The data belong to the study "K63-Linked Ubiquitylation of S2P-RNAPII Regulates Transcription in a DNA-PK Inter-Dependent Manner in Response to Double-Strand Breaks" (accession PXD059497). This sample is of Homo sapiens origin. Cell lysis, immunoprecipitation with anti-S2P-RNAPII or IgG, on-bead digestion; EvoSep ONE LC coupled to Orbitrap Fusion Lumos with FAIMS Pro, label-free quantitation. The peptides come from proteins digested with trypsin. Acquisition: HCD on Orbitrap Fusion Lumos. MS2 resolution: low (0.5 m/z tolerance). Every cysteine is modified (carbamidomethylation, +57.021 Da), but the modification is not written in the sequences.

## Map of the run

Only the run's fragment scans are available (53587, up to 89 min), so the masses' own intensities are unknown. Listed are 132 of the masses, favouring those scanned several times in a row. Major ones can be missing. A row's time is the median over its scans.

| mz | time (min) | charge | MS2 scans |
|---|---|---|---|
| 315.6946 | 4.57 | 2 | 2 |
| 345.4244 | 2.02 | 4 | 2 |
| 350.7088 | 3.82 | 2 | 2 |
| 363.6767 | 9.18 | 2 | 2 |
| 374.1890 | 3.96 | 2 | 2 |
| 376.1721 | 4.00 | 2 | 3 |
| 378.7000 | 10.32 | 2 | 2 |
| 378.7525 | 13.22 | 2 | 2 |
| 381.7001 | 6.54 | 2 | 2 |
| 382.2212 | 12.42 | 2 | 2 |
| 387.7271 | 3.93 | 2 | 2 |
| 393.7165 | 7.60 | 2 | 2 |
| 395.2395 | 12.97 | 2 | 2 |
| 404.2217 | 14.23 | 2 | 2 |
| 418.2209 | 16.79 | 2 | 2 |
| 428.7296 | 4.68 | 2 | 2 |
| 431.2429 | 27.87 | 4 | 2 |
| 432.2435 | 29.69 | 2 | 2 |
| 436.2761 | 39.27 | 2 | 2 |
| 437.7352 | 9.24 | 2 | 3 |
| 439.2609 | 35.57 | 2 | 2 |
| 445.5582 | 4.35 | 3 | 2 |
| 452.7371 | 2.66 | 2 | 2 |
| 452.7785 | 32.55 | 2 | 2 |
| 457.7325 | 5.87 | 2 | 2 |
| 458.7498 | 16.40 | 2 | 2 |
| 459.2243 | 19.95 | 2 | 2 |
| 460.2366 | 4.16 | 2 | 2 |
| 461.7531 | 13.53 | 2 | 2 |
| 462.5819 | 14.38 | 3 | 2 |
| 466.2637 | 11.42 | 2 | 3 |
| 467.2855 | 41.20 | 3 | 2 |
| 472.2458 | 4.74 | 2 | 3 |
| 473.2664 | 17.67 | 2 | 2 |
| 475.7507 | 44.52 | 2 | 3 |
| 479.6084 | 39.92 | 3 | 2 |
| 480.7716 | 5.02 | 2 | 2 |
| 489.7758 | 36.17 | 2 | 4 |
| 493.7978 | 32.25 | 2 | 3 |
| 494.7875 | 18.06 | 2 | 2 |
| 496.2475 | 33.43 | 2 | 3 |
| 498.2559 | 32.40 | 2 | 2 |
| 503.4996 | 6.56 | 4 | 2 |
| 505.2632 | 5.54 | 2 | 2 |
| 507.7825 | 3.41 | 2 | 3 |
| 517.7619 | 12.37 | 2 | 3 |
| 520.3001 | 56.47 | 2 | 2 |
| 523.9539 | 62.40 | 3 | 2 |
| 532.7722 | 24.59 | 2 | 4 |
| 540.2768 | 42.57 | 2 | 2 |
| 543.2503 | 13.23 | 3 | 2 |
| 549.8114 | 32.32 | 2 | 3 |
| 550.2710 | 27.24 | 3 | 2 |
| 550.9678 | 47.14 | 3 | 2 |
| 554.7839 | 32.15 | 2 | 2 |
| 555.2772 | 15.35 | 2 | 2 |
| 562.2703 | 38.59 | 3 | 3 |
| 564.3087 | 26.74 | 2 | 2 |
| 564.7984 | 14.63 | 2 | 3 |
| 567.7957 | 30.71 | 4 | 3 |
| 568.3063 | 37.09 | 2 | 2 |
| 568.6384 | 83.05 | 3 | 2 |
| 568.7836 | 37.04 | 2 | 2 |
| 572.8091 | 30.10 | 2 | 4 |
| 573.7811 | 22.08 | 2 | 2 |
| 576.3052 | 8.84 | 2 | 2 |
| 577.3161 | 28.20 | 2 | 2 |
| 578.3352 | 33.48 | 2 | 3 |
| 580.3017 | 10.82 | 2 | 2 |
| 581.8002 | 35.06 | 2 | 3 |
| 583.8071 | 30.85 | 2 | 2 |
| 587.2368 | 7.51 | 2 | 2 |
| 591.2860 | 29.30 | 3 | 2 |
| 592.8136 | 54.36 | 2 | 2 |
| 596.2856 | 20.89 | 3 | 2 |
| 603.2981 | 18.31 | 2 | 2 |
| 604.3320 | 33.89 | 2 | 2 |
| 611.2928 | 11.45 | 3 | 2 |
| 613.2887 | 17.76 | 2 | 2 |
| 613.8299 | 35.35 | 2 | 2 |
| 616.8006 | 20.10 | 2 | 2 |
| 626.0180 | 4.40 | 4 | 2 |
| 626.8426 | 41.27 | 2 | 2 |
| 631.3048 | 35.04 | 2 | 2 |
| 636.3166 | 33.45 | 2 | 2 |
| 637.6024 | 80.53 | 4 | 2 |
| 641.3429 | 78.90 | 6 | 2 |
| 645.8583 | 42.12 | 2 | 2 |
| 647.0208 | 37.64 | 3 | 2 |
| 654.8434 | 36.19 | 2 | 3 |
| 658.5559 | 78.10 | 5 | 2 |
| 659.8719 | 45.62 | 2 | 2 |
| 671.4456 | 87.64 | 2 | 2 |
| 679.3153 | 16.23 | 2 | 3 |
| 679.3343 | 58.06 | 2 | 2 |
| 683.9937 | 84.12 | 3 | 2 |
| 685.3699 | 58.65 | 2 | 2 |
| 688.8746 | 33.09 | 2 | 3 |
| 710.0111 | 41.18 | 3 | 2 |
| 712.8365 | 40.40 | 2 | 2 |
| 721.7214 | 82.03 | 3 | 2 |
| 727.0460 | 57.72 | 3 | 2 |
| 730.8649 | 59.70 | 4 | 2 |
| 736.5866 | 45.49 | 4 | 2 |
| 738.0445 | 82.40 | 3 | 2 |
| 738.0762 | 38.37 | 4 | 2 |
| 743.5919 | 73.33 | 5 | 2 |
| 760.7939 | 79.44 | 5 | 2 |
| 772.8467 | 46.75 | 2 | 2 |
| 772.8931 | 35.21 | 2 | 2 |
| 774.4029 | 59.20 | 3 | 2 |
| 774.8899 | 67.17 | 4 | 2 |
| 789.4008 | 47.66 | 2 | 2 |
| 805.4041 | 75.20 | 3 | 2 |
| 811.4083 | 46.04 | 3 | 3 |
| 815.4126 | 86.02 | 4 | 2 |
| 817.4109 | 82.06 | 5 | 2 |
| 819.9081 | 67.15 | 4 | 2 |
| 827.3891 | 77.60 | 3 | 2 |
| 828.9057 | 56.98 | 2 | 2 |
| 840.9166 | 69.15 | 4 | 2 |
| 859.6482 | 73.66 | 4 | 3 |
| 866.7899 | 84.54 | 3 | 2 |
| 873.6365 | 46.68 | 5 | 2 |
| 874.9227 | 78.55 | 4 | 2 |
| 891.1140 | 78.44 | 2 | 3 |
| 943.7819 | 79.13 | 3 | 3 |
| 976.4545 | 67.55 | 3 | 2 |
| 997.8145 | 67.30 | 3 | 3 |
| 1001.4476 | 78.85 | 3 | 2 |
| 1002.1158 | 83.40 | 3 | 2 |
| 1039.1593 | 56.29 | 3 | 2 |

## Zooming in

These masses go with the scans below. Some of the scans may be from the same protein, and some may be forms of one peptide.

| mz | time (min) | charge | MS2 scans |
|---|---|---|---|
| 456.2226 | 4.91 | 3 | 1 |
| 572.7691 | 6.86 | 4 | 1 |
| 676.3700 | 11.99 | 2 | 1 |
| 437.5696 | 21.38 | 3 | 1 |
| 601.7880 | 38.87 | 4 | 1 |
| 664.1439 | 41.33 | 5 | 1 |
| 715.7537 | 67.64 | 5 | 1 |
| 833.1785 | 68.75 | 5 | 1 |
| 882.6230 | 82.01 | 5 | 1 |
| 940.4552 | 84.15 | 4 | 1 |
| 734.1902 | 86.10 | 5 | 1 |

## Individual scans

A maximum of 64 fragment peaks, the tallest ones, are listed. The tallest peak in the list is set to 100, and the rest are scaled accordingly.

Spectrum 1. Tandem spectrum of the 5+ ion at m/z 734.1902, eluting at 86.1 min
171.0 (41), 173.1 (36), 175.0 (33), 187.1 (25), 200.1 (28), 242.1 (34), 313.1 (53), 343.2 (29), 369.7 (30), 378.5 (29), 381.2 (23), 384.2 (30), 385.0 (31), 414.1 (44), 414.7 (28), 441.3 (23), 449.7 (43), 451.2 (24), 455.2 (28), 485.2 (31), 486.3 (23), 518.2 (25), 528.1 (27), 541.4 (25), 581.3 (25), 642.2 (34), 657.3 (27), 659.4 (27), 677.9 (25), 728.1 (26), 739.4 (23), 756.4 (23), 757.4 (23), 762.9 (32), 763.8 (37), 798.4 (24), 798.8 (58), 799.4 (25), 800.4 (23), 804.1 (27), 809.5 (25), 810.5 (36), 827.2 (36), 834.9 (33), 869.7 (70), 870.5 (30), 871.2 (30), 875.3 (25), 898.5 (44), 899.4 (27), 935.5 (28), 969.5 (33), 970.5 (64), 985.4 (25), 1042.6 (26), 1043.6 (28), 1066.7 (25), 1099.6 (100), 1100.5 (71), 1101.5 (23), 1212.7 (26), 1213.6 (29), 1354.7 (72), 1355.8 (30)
Assignments:
* 175.0 = y1
* 187.1 = b2
* 378.5 = b8^2+
* 414.1 = b9^2+
* 449.7 = b10^2+
* 485.2 = b11^2+
* 642.2 = b15^2+ or y12^2+
* 657.3 = b7
* 677.9 = b16^2+ or y13^2+
* 739.4 = b8-17
* 756.4 = b8
* 762.9 = y15^2+
* 798.4 = y16^2+
* 799.4 = a9
* 809.5 = b9-18
* 827.2 = b9
* 869.7 = y18^2+
* 898.5 = b10
* 969.5 = b11
* 1042.6 = y9
* 1099.6 = y10
* 1100.5 = y10 13C
* 1212.7 = y11
* 1354.7 = y13 or b16
First choice: EGKAAEAVAAAVGTGATTAAVMAAAGIAAIGPAKELEAER isolated at M+1
How sure: 0.90
Other possibilities: none in contention
Source protein: Microtubule-associated protein 1B (MAP1B, P46821)

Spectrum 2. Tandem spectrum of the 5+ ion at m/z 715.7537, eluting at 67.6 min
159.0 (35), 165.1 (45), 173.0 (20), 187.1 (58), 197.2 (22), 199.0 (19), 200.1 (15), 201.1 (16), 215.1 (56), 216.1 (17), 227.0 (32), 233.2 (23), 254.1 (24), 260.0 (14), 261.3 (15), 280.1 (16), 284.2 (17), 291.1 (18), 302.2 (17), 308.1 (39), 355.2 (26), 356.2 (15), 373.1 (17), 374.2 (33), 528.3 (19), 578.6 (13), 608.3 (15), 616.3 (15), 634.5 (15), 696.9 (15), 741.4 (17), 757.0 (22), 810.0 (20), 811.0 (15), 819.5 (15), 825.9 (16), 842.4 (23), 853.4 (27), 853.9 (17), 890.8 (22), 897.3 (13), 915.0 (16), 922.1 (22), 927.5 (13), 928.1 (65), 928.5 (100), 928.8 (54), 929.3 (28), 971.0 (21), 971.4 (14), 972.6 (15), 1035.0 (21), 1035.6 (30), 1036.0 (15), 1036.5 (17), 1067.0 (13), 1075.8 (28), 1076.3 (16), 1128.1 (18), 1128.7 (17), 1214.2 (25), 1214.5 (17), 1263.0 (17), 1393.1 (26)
Assignments:
* 187.1 = b4^2+
* 254.1 = b3-18
* 260.0 = y2
* 355.2 = b4-18
* 373.1 = b4
* 374.2 = y3
* 616.3 = y5-18 or b6-17
* 634.5 = y5
* 757.0 = y12^2+
* 810.0 = y20^3+
* 928.5 = y23^3+
* 971.0 = y16^2+
* 972.6 = y8-18
* 1035.0 = y17^2+
* 1128.1 = y18^2+
* 1214.2 = y20^2+
First choice: ASLTLFCPEEGDWKNSNLDRHNLQDFINIK
How sure: 0.90
Other possibilities: none in contention
Source protein: Microtubule-associated protein 1B (MAP1B, P46821)

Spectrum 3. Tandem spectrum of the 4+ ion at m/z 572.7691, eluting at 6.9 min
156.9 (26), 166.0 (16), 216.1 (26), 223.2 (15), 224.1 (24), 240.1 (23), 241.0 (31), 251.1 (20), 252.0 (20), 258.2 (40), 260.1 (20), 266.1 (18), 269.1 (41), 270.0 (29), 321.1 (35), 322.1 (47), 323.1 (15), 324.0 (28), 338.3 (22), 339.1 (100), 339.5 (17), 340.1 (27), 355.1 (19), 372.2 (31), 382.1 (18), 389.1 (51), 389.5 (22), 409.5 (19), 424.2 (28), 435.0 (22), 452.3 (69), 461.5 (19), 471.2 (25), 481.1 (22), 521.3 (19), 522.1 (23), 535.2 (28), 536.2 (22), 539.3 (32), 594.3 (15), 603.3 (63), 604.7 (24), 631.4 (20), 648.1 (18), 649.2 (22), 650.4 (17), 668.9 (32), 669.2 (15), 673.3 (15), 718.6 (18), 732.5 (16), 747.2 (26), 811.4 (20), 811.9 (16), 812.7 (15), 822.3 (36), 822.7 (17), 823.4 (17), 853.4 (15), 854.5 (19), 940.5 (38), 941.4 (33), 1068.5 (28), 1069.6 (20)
Assignments:
* 258.2 = y2-17
* 321.1 = b3-18
* 322.1 = b3-17
* 339.1 = b3
* 372.2 = y3-17
* 389.1 = y3
* 452.3 = b4
* 539.3 = b5
* 603.3 = y9^2+
* 668.9 = y10^2+
* 718.6 = y11^2+
* 747.2 = y12^2+
* 811.4 = y6
* 811.9 = y13^2+ or b14-18^2+
* 853.4 = b8
* 940.5 = y7
* 1068.5 = y8
* 1069.6 = y8 13C
First choice: SNHISQEGVMHKEYCVNQK
How sure: 0.99
Other possibilities: none in contention
Source protein: Ubiquitin carboxyl-terminal hydrolase 16 (USP16, Q9Y5T5)

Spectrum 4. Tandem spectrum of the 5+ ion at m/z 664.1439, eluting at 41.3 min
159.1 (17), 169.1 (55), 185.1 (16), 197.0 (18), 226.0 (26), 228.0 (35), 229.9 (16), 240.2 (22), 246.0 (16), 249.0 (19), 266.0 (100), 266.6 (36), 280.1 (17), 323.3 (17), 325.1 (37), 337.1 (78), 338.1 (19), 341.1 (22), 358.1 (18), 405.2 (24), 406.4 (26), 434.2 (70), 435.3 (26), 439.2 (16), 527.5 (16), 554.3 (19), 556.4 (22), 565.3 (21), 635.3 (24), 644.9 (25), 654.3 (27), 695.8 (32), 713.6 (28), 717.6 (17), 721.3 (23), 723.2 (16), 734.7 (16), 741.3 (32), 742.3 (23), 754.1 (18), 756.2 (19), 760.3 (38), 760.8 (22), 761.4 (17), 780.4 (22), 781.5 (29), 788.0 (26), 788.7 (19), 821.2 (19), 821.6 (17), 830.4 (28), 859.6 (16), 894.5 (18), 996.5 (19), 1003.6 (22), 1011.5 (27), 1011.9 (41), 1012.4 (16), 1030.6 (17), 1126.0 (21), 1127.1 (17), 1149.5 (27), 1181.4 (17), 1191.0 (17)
Assignments:
* 169.1 = b3^2+
* 266.0 = b5^2+
* 337.1 = b3
* 434.2 = b4
* 435.3 = b4 13C
* 695.8 = y12^2+
* 741.3 = b7
* 760.3 = y6
* 760.8 = b14^2+
* 1011.9 = y17^2+
* 1149.5 = y10
First choice: HAQPPPIPVQNDPELYEKLTSSNEINKEK isolated at M+1
How sure: 0.90
Other possibilities: none in contention
Source protein: SR-related and CTD-associated factor 8 (SCAF8, Q9UPN6)

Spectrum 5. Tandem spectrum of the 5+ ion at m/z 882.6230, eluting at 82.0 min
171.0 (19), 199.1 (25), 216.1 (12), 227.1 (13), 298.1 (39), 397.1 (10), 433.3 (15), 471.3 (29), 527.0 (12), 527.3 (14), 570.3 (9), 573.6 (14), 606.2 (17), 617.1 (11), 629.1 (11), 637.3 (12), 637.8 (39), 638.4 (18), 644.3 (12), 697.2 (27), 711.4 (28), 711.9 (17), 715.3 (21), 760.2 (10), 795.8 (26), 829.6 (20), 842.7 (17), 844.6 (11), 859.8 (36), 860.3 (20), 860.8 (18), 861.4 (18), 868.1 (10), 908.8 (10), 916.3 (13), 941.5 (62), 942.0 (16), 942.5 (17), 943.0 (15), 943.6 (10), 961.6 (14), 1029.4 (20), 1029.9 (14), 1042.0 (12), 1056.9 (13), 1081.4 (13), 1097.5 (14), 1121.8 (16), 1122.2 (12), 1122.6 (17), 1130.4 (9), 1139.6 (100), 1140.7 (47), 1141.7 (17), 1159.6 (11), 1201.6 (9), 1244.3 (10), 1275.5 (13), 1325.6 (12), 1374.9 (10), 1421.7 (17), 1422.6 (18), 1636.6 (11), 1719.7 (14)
Assignments:
* 471.3 = y9^2+
* 527.3 = y5-18
* 570.3 = y11^2+
* 637.8 = b10^2+
* 644.3 = y6
* 711.4 = b11^2+
* 715.3 = y7
* 760.2 = b12^2+
* 795.8 = b13^2+
* 844.6 = y8
* 859.8 = b14^2+
* 908.8 = b15^2+
* 916.3 = b7
* 941.5 = y9
* 1029.4 = b17^2+
* 1121.8 = b19^2+
* 1122.6 = y11-17
* 1139.6 = y11
* 1140.7 = y11 13C
* 1421.7 = b11
* 1422.6 = b11 13C
First choice: DSYQRHETEQFPAEPLELAKDYVCSQFPTPEAVLEGAR isolated at M+1
How sure: 0.70
Other possibilities: DSYQRHETEQ[Deamidated]FPAEPLELAKDYVCSQFPTPEAVLEGAR [0.20]
Source protein: Transcription elongation factor SPT6 (SUPT6H, Q7KZ85)

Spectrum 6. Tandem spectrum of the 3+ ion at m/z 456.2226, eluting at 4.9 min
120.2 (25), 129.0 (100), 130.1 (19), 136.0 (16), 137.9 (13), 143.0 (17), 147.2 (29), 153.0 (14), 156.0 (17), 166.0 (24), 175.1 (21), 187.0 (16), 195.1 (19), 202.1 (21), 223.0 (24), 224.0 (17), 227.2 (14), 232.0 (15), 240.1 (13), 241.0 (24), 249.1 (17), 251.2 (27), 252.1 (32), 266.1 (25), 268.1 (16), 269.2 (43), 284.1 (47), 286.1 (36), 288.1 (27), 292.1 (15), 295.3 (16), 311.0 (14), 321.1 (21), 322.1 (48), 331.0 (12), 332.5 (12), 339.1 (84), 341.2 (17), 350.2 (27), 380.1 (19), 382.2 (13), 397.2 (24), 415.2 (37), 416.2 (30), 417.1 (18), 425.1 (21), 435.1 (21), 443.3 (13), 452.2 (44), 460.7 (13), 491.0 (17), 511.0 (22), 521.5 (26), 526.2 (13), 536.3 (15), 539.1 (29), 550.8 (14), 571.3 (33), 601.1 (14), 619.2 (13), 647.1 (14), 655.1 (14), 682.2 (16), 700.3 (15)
Compared with scan 3, this peptide measures about 921.40 Da lighter. Recurring here: scan 3's b3 and b4. Moved by the same mass, divided by the ion's charge: that scan's y8 to 147.2 (y1 here), y12^2+ to 286.1 (y5^2+ here).
Assignments:
* 129.0 = y1-18
* 147.2 = y1
* 202.1 = b2
* 266.1 = y2-18
* 284.1 = y2
* 286.1 = y5^2+
* 321.1 = b3-18
* 322.1 = b3-17
* 339.1 = b3
* 397.2 = y3-18
* 415.2 = y3
* 452.2 = b4
* 571.3 = y5
* 700.3 = y6
First choice: SNHISQEGVMHK
How sure: 0.99
Other possibilities: none in contention
Source protein: Ubiquitin carboxyl-terminal hydrolase 16 (USP16, Q9Y5T5)

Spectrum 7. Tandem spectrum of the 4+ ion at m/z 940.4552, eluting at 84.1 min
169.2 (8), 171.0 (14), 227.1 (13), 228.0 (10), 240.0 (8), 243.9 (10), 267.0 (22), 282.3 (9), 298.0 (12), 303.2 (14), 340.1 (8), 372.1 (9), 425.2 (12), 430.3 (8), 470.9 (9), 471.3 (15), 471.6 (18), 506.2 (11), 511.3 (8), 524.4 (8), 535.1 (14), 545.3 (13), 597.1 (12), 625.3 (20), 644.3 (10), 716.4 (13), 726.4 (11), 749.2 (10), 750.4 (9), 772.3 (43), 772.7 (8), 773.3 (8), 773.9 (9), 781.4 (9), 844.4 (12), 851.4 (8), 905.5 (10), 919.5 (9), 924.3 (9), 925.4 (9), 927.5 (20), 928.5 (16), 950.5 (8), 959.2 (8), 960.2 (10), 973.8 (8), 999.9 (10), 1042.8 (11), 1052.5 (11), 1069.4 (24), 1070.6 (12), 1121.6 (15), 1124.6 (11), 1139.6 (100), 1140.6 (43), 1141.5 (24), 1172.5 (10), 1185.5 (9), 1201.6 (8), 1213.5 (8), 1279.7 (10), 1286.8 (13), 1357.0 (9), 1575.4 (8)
Assignments:
* 303.2 = y3
* 340.1 = a3
* 470.9 = b8^2+
* 545.3 = y5
* 625.3 = b5
* 644.3 = y6
* 772.3 = b6
* 844.4 = y8
* 851.4 = b7-18
* 999.9 = b17^2+
* 1052.5 = b9-17
* 1069.4 = b9
* 1070.6 = b9 13C
* 1121.6 = y11-18
* 1139.6 = y11
* 1140.6 = y11 13C
* 1279.7 = b11
First choice: HETEQFPAEPLELAKDYVCSQFPTPEAVLEGAR
How sure: 0.90
Other possibilities: none in contention
Source protein: Transcription elongation factor SPT6 (SUPT6H, Q7KZ85)

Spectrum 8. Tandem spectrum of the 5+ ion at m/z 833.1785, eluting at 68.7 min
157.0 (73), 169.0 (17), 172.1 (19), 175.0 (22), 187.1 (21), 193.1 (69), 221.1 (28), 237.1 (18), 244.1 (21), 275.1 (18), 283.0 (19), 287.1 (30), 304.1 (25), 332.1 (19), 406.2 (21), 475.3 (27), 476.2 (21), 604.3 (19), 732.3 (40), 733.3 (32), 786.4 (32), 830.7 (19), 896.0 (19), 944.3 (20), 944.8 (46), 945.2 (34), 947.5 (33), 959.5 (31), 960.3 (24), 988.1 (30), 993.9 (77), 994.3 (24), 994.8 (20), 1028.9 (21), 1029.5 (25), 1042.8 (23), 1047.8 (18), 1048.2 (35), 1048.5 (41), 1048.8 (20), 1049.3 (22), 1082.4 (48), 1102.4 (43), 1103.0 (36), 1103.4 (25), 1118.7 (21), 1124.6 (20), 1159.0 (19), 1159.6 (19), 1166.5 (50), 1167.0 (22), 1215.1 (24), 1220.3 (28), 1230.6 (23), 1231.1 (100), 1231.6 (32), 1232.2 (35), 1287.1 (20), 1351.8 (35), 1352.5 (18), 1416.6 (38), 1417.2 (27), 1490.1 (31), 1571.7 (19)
Assignments:
* 157.0 = b2
* 172.1 = b4^2+
* 175.0 = y1
* 475.3 = y3
* 604.3 = y4
* 732.3 = y5
* 944.8 = y21^3+ or b23^3+
* 947.5 = y14^2+
* 959.5 = y7
* 960.3 = y7 13C
* 993.9 = b24^3+ or y22^3+
* 1028.9 = y15^2+
* 1048.2 = y23^3+
* 1102.4 = y16^2+
* 1166.5 = y17^2+
* 1231.1 = y18^2+
* 1287.1 = y19^2+
* 1351.8 = y20^2+
* 1352.5 = b22^2+
* 1416.6 = b23^2+ or y21^2+
* 1490.1 = b24^2+ or y22^2+
* 1571.7 = y23^2+ or b14-18
First choice: GVEGYGNDQTYFEEIKQFYYRDEFSHQVQEWNR
How sure: 0.99
Other possibilities: none in contention
Source protein: Transcription elongation factor SPT6 (SUPT6H, Q7KZ85)

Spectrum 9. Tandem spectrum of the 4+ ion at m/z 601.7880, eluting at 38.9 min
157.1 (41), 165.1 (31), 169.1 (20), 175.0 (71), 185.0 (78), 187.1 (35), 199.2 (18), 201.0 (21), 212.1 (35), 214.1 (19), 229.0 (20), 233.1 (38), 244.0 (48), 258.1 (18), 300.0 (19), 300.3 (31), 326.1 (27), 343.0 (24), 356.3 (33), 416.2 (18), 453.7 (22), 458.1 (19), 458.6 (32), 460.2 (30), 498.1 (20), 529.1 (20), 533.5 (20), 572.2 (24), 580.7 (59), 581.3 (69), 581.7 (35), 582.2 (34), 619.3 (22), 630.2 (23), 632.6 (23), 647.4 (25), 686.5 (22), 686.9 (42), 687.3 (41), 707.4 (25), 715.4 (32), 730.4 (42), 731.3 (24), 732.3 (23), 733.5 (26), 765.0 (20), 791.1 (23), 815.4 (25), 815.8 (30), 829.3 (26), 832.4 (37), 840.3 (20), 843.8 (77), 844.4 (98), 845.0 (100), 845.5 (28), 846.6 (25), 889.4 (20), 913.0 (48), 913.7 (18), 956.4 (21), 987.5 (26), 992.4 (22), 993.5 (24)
Assignments:
* 175.0 = y1
* 233.1 = a2
* 458.6 = y11^3+
* 581.3 = b4
* 686.9 = y11^2+
* 715.4 = y18^3+
* 730.4 = y12^2+
* 815.8 = y14^2+
* 832.4 = b7 or y6
First choice: IFCCHGGLSPDLQSMEQIRR
How sure: 0.95
Other possibilities: none in contention
Source protein: Serine/threonine-protein phosphatase PP1-alpha catalytic subunit (PPP1CA, P62136) (or a close relative)

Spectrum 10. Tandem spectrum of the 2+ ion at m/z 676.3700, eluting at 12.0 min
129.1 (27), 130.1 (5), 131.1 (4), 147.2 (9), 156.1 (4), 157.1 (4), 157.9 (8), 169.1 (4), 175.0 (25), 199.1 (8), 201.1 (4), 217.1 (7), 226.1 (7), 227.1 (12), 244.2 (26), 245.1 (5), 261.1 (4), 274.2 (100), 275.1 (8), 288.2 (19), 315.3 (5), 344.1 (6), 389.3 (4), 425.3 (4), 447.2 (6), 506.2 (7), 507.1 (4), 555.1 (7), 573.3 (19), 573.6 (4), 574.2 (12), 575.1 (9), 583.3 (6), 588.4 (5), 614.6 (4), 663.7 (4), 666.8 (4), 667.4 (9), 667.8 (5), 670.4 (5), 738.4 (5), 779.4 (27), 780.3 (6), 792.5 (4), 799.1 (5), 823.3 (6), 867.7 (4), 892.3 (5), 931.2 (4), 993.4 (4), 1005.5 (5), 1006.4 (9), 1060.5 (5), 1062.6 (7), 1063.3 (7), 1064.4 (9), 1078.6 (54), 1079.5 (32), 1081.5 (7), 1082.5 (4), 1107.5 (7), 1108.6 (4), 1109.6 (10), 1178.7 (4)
Assignments:
* 175.0 = y1
* 199.1 = b2-18
* 217.1 = b2
* 274.2 = y2
* 573.3 = b5
* 667.4 = p-18^2+
* 670.4 = b6
* 779.4 = y7
* 780.3 = y7 13C
* 1005.5 = y9-17
* 1060.5 = b10-18
* 1078.6 = b10
* 1079.5 = b10 13C
First choice: ESISRPPPVDVR
How sure: 0.99
Other possibilities: none in contention
Source protein: SR-related and CTD-associated factor 8 (SCAF8, Q9UPN6)

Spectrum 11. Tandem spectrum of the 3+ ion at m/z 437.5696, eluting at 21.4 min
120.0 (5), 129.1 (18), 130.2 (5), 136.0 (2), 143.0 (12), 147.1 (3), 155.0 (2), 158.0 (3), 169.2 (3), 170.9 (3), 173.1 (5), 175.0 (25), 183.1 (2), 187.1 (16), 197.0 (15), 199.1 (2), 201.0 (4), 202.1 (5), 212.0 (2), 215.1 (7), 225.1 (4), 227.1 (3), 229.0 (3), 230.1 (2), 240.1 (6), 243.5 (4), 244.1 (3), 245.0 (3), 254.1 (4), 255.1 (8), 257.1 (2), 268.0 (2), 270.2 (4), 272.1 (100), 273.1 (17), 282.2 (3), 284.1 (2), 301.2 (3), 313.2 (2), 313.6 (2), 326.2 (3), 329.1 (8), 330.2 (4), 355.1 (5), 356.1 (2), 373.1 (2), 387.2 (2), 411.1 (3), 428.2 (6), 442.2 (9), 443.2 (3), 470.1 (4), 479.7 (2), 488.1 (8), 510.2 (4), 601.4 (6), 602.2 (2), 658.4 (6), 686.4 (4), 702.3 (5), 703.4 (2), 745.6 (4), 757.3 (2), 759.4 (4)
Assignments:
* 175.0 = y1
* 187.1 = y3^2+
* 255.1 = y2-17
* 272.1 = y2
* 373.1 = y3
* 442.2 = y8^2+
* 601.4 = y5
* 602.2 = y5 13C
First choice: WEILPAMPTPR
How sure: 0.95
Other possibilities: none in contention
Source protein: Kelch domain-containing protein 8A (KLHDC8A, Q8IYD2)

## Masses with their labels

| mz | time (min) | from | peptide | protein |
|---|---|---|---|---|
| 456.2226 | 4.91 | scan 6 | SNHISQEGVMHK | USP16 |
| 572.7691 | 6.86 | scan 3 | SNHISQEGVMHKEYCVNQK | USP16 |
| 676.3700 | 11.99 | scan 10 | ESISRPPPVDVR | SCAF8 |
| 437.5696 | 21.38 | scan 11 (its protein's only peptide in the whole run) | WEILPAMPTPR | KLHDC8A (rests on one peptide) |
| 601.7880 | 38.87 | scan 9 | IFCCHGGLSPDLQSMEQIRR | PPP1CA (or a close relative) |
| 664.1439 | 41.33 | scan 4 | HAQPPPIPVQNDPELYEKLTSSNEINKEK isolated at M+1 | SCAF8 |
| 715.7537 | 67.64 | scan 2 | ASLTLFCPEEGDWKNSNLDRHNLQDFINIK | MAP1B |
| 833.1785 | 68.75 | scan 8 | GVEGYGNDQTYFEEIKQFYYRDEFSHQVQEWNR | SUPT6H |
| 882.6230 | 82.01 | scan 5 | DSYQRHETEQFPAEPLELAKDYVCSQFPTPEAVLEGAR isolated at M+1 (uncertain) | SUPT6H |
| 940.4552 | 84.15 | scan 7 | HETEQFPAEPLELAKDYVCSQFPTPEAVLEGAR | SUPT6H |
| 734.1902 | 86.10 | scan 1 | EGKAAEAVAAAVGTGATTAAVMAAAGIAAIGPAKELEAER isolated at M+1 | MAP1B |

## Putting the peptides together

- Scans 1 and 2: 2 peptides of Microtubule-associated protein 1B (MAP1B, P46821). These scans cover residues 184-213 and 788-827 of its 2468 residues.
- Scans 3 and 6: 2 peptides of Ubiquitin carboxyl-terminal hydrolase 16 (USP16, Q9Y5T5). These scans cover residues 495-513 of its 823 residues.
- Scans 4 and 10: 2 peptides of SR-related and CTD-associated factor 8 (SCAF8, Q9UPN6). These scans cover residues 1025-1036 and 1222-1250 of its 1271 residues.
- Scans 5, 7 and 8: 3 peptides of Transcription elongation factor SPT6 (SUPT6H, Q7KZ85). These scans cover residues 552-589 and 675-707 of its 1726 residues.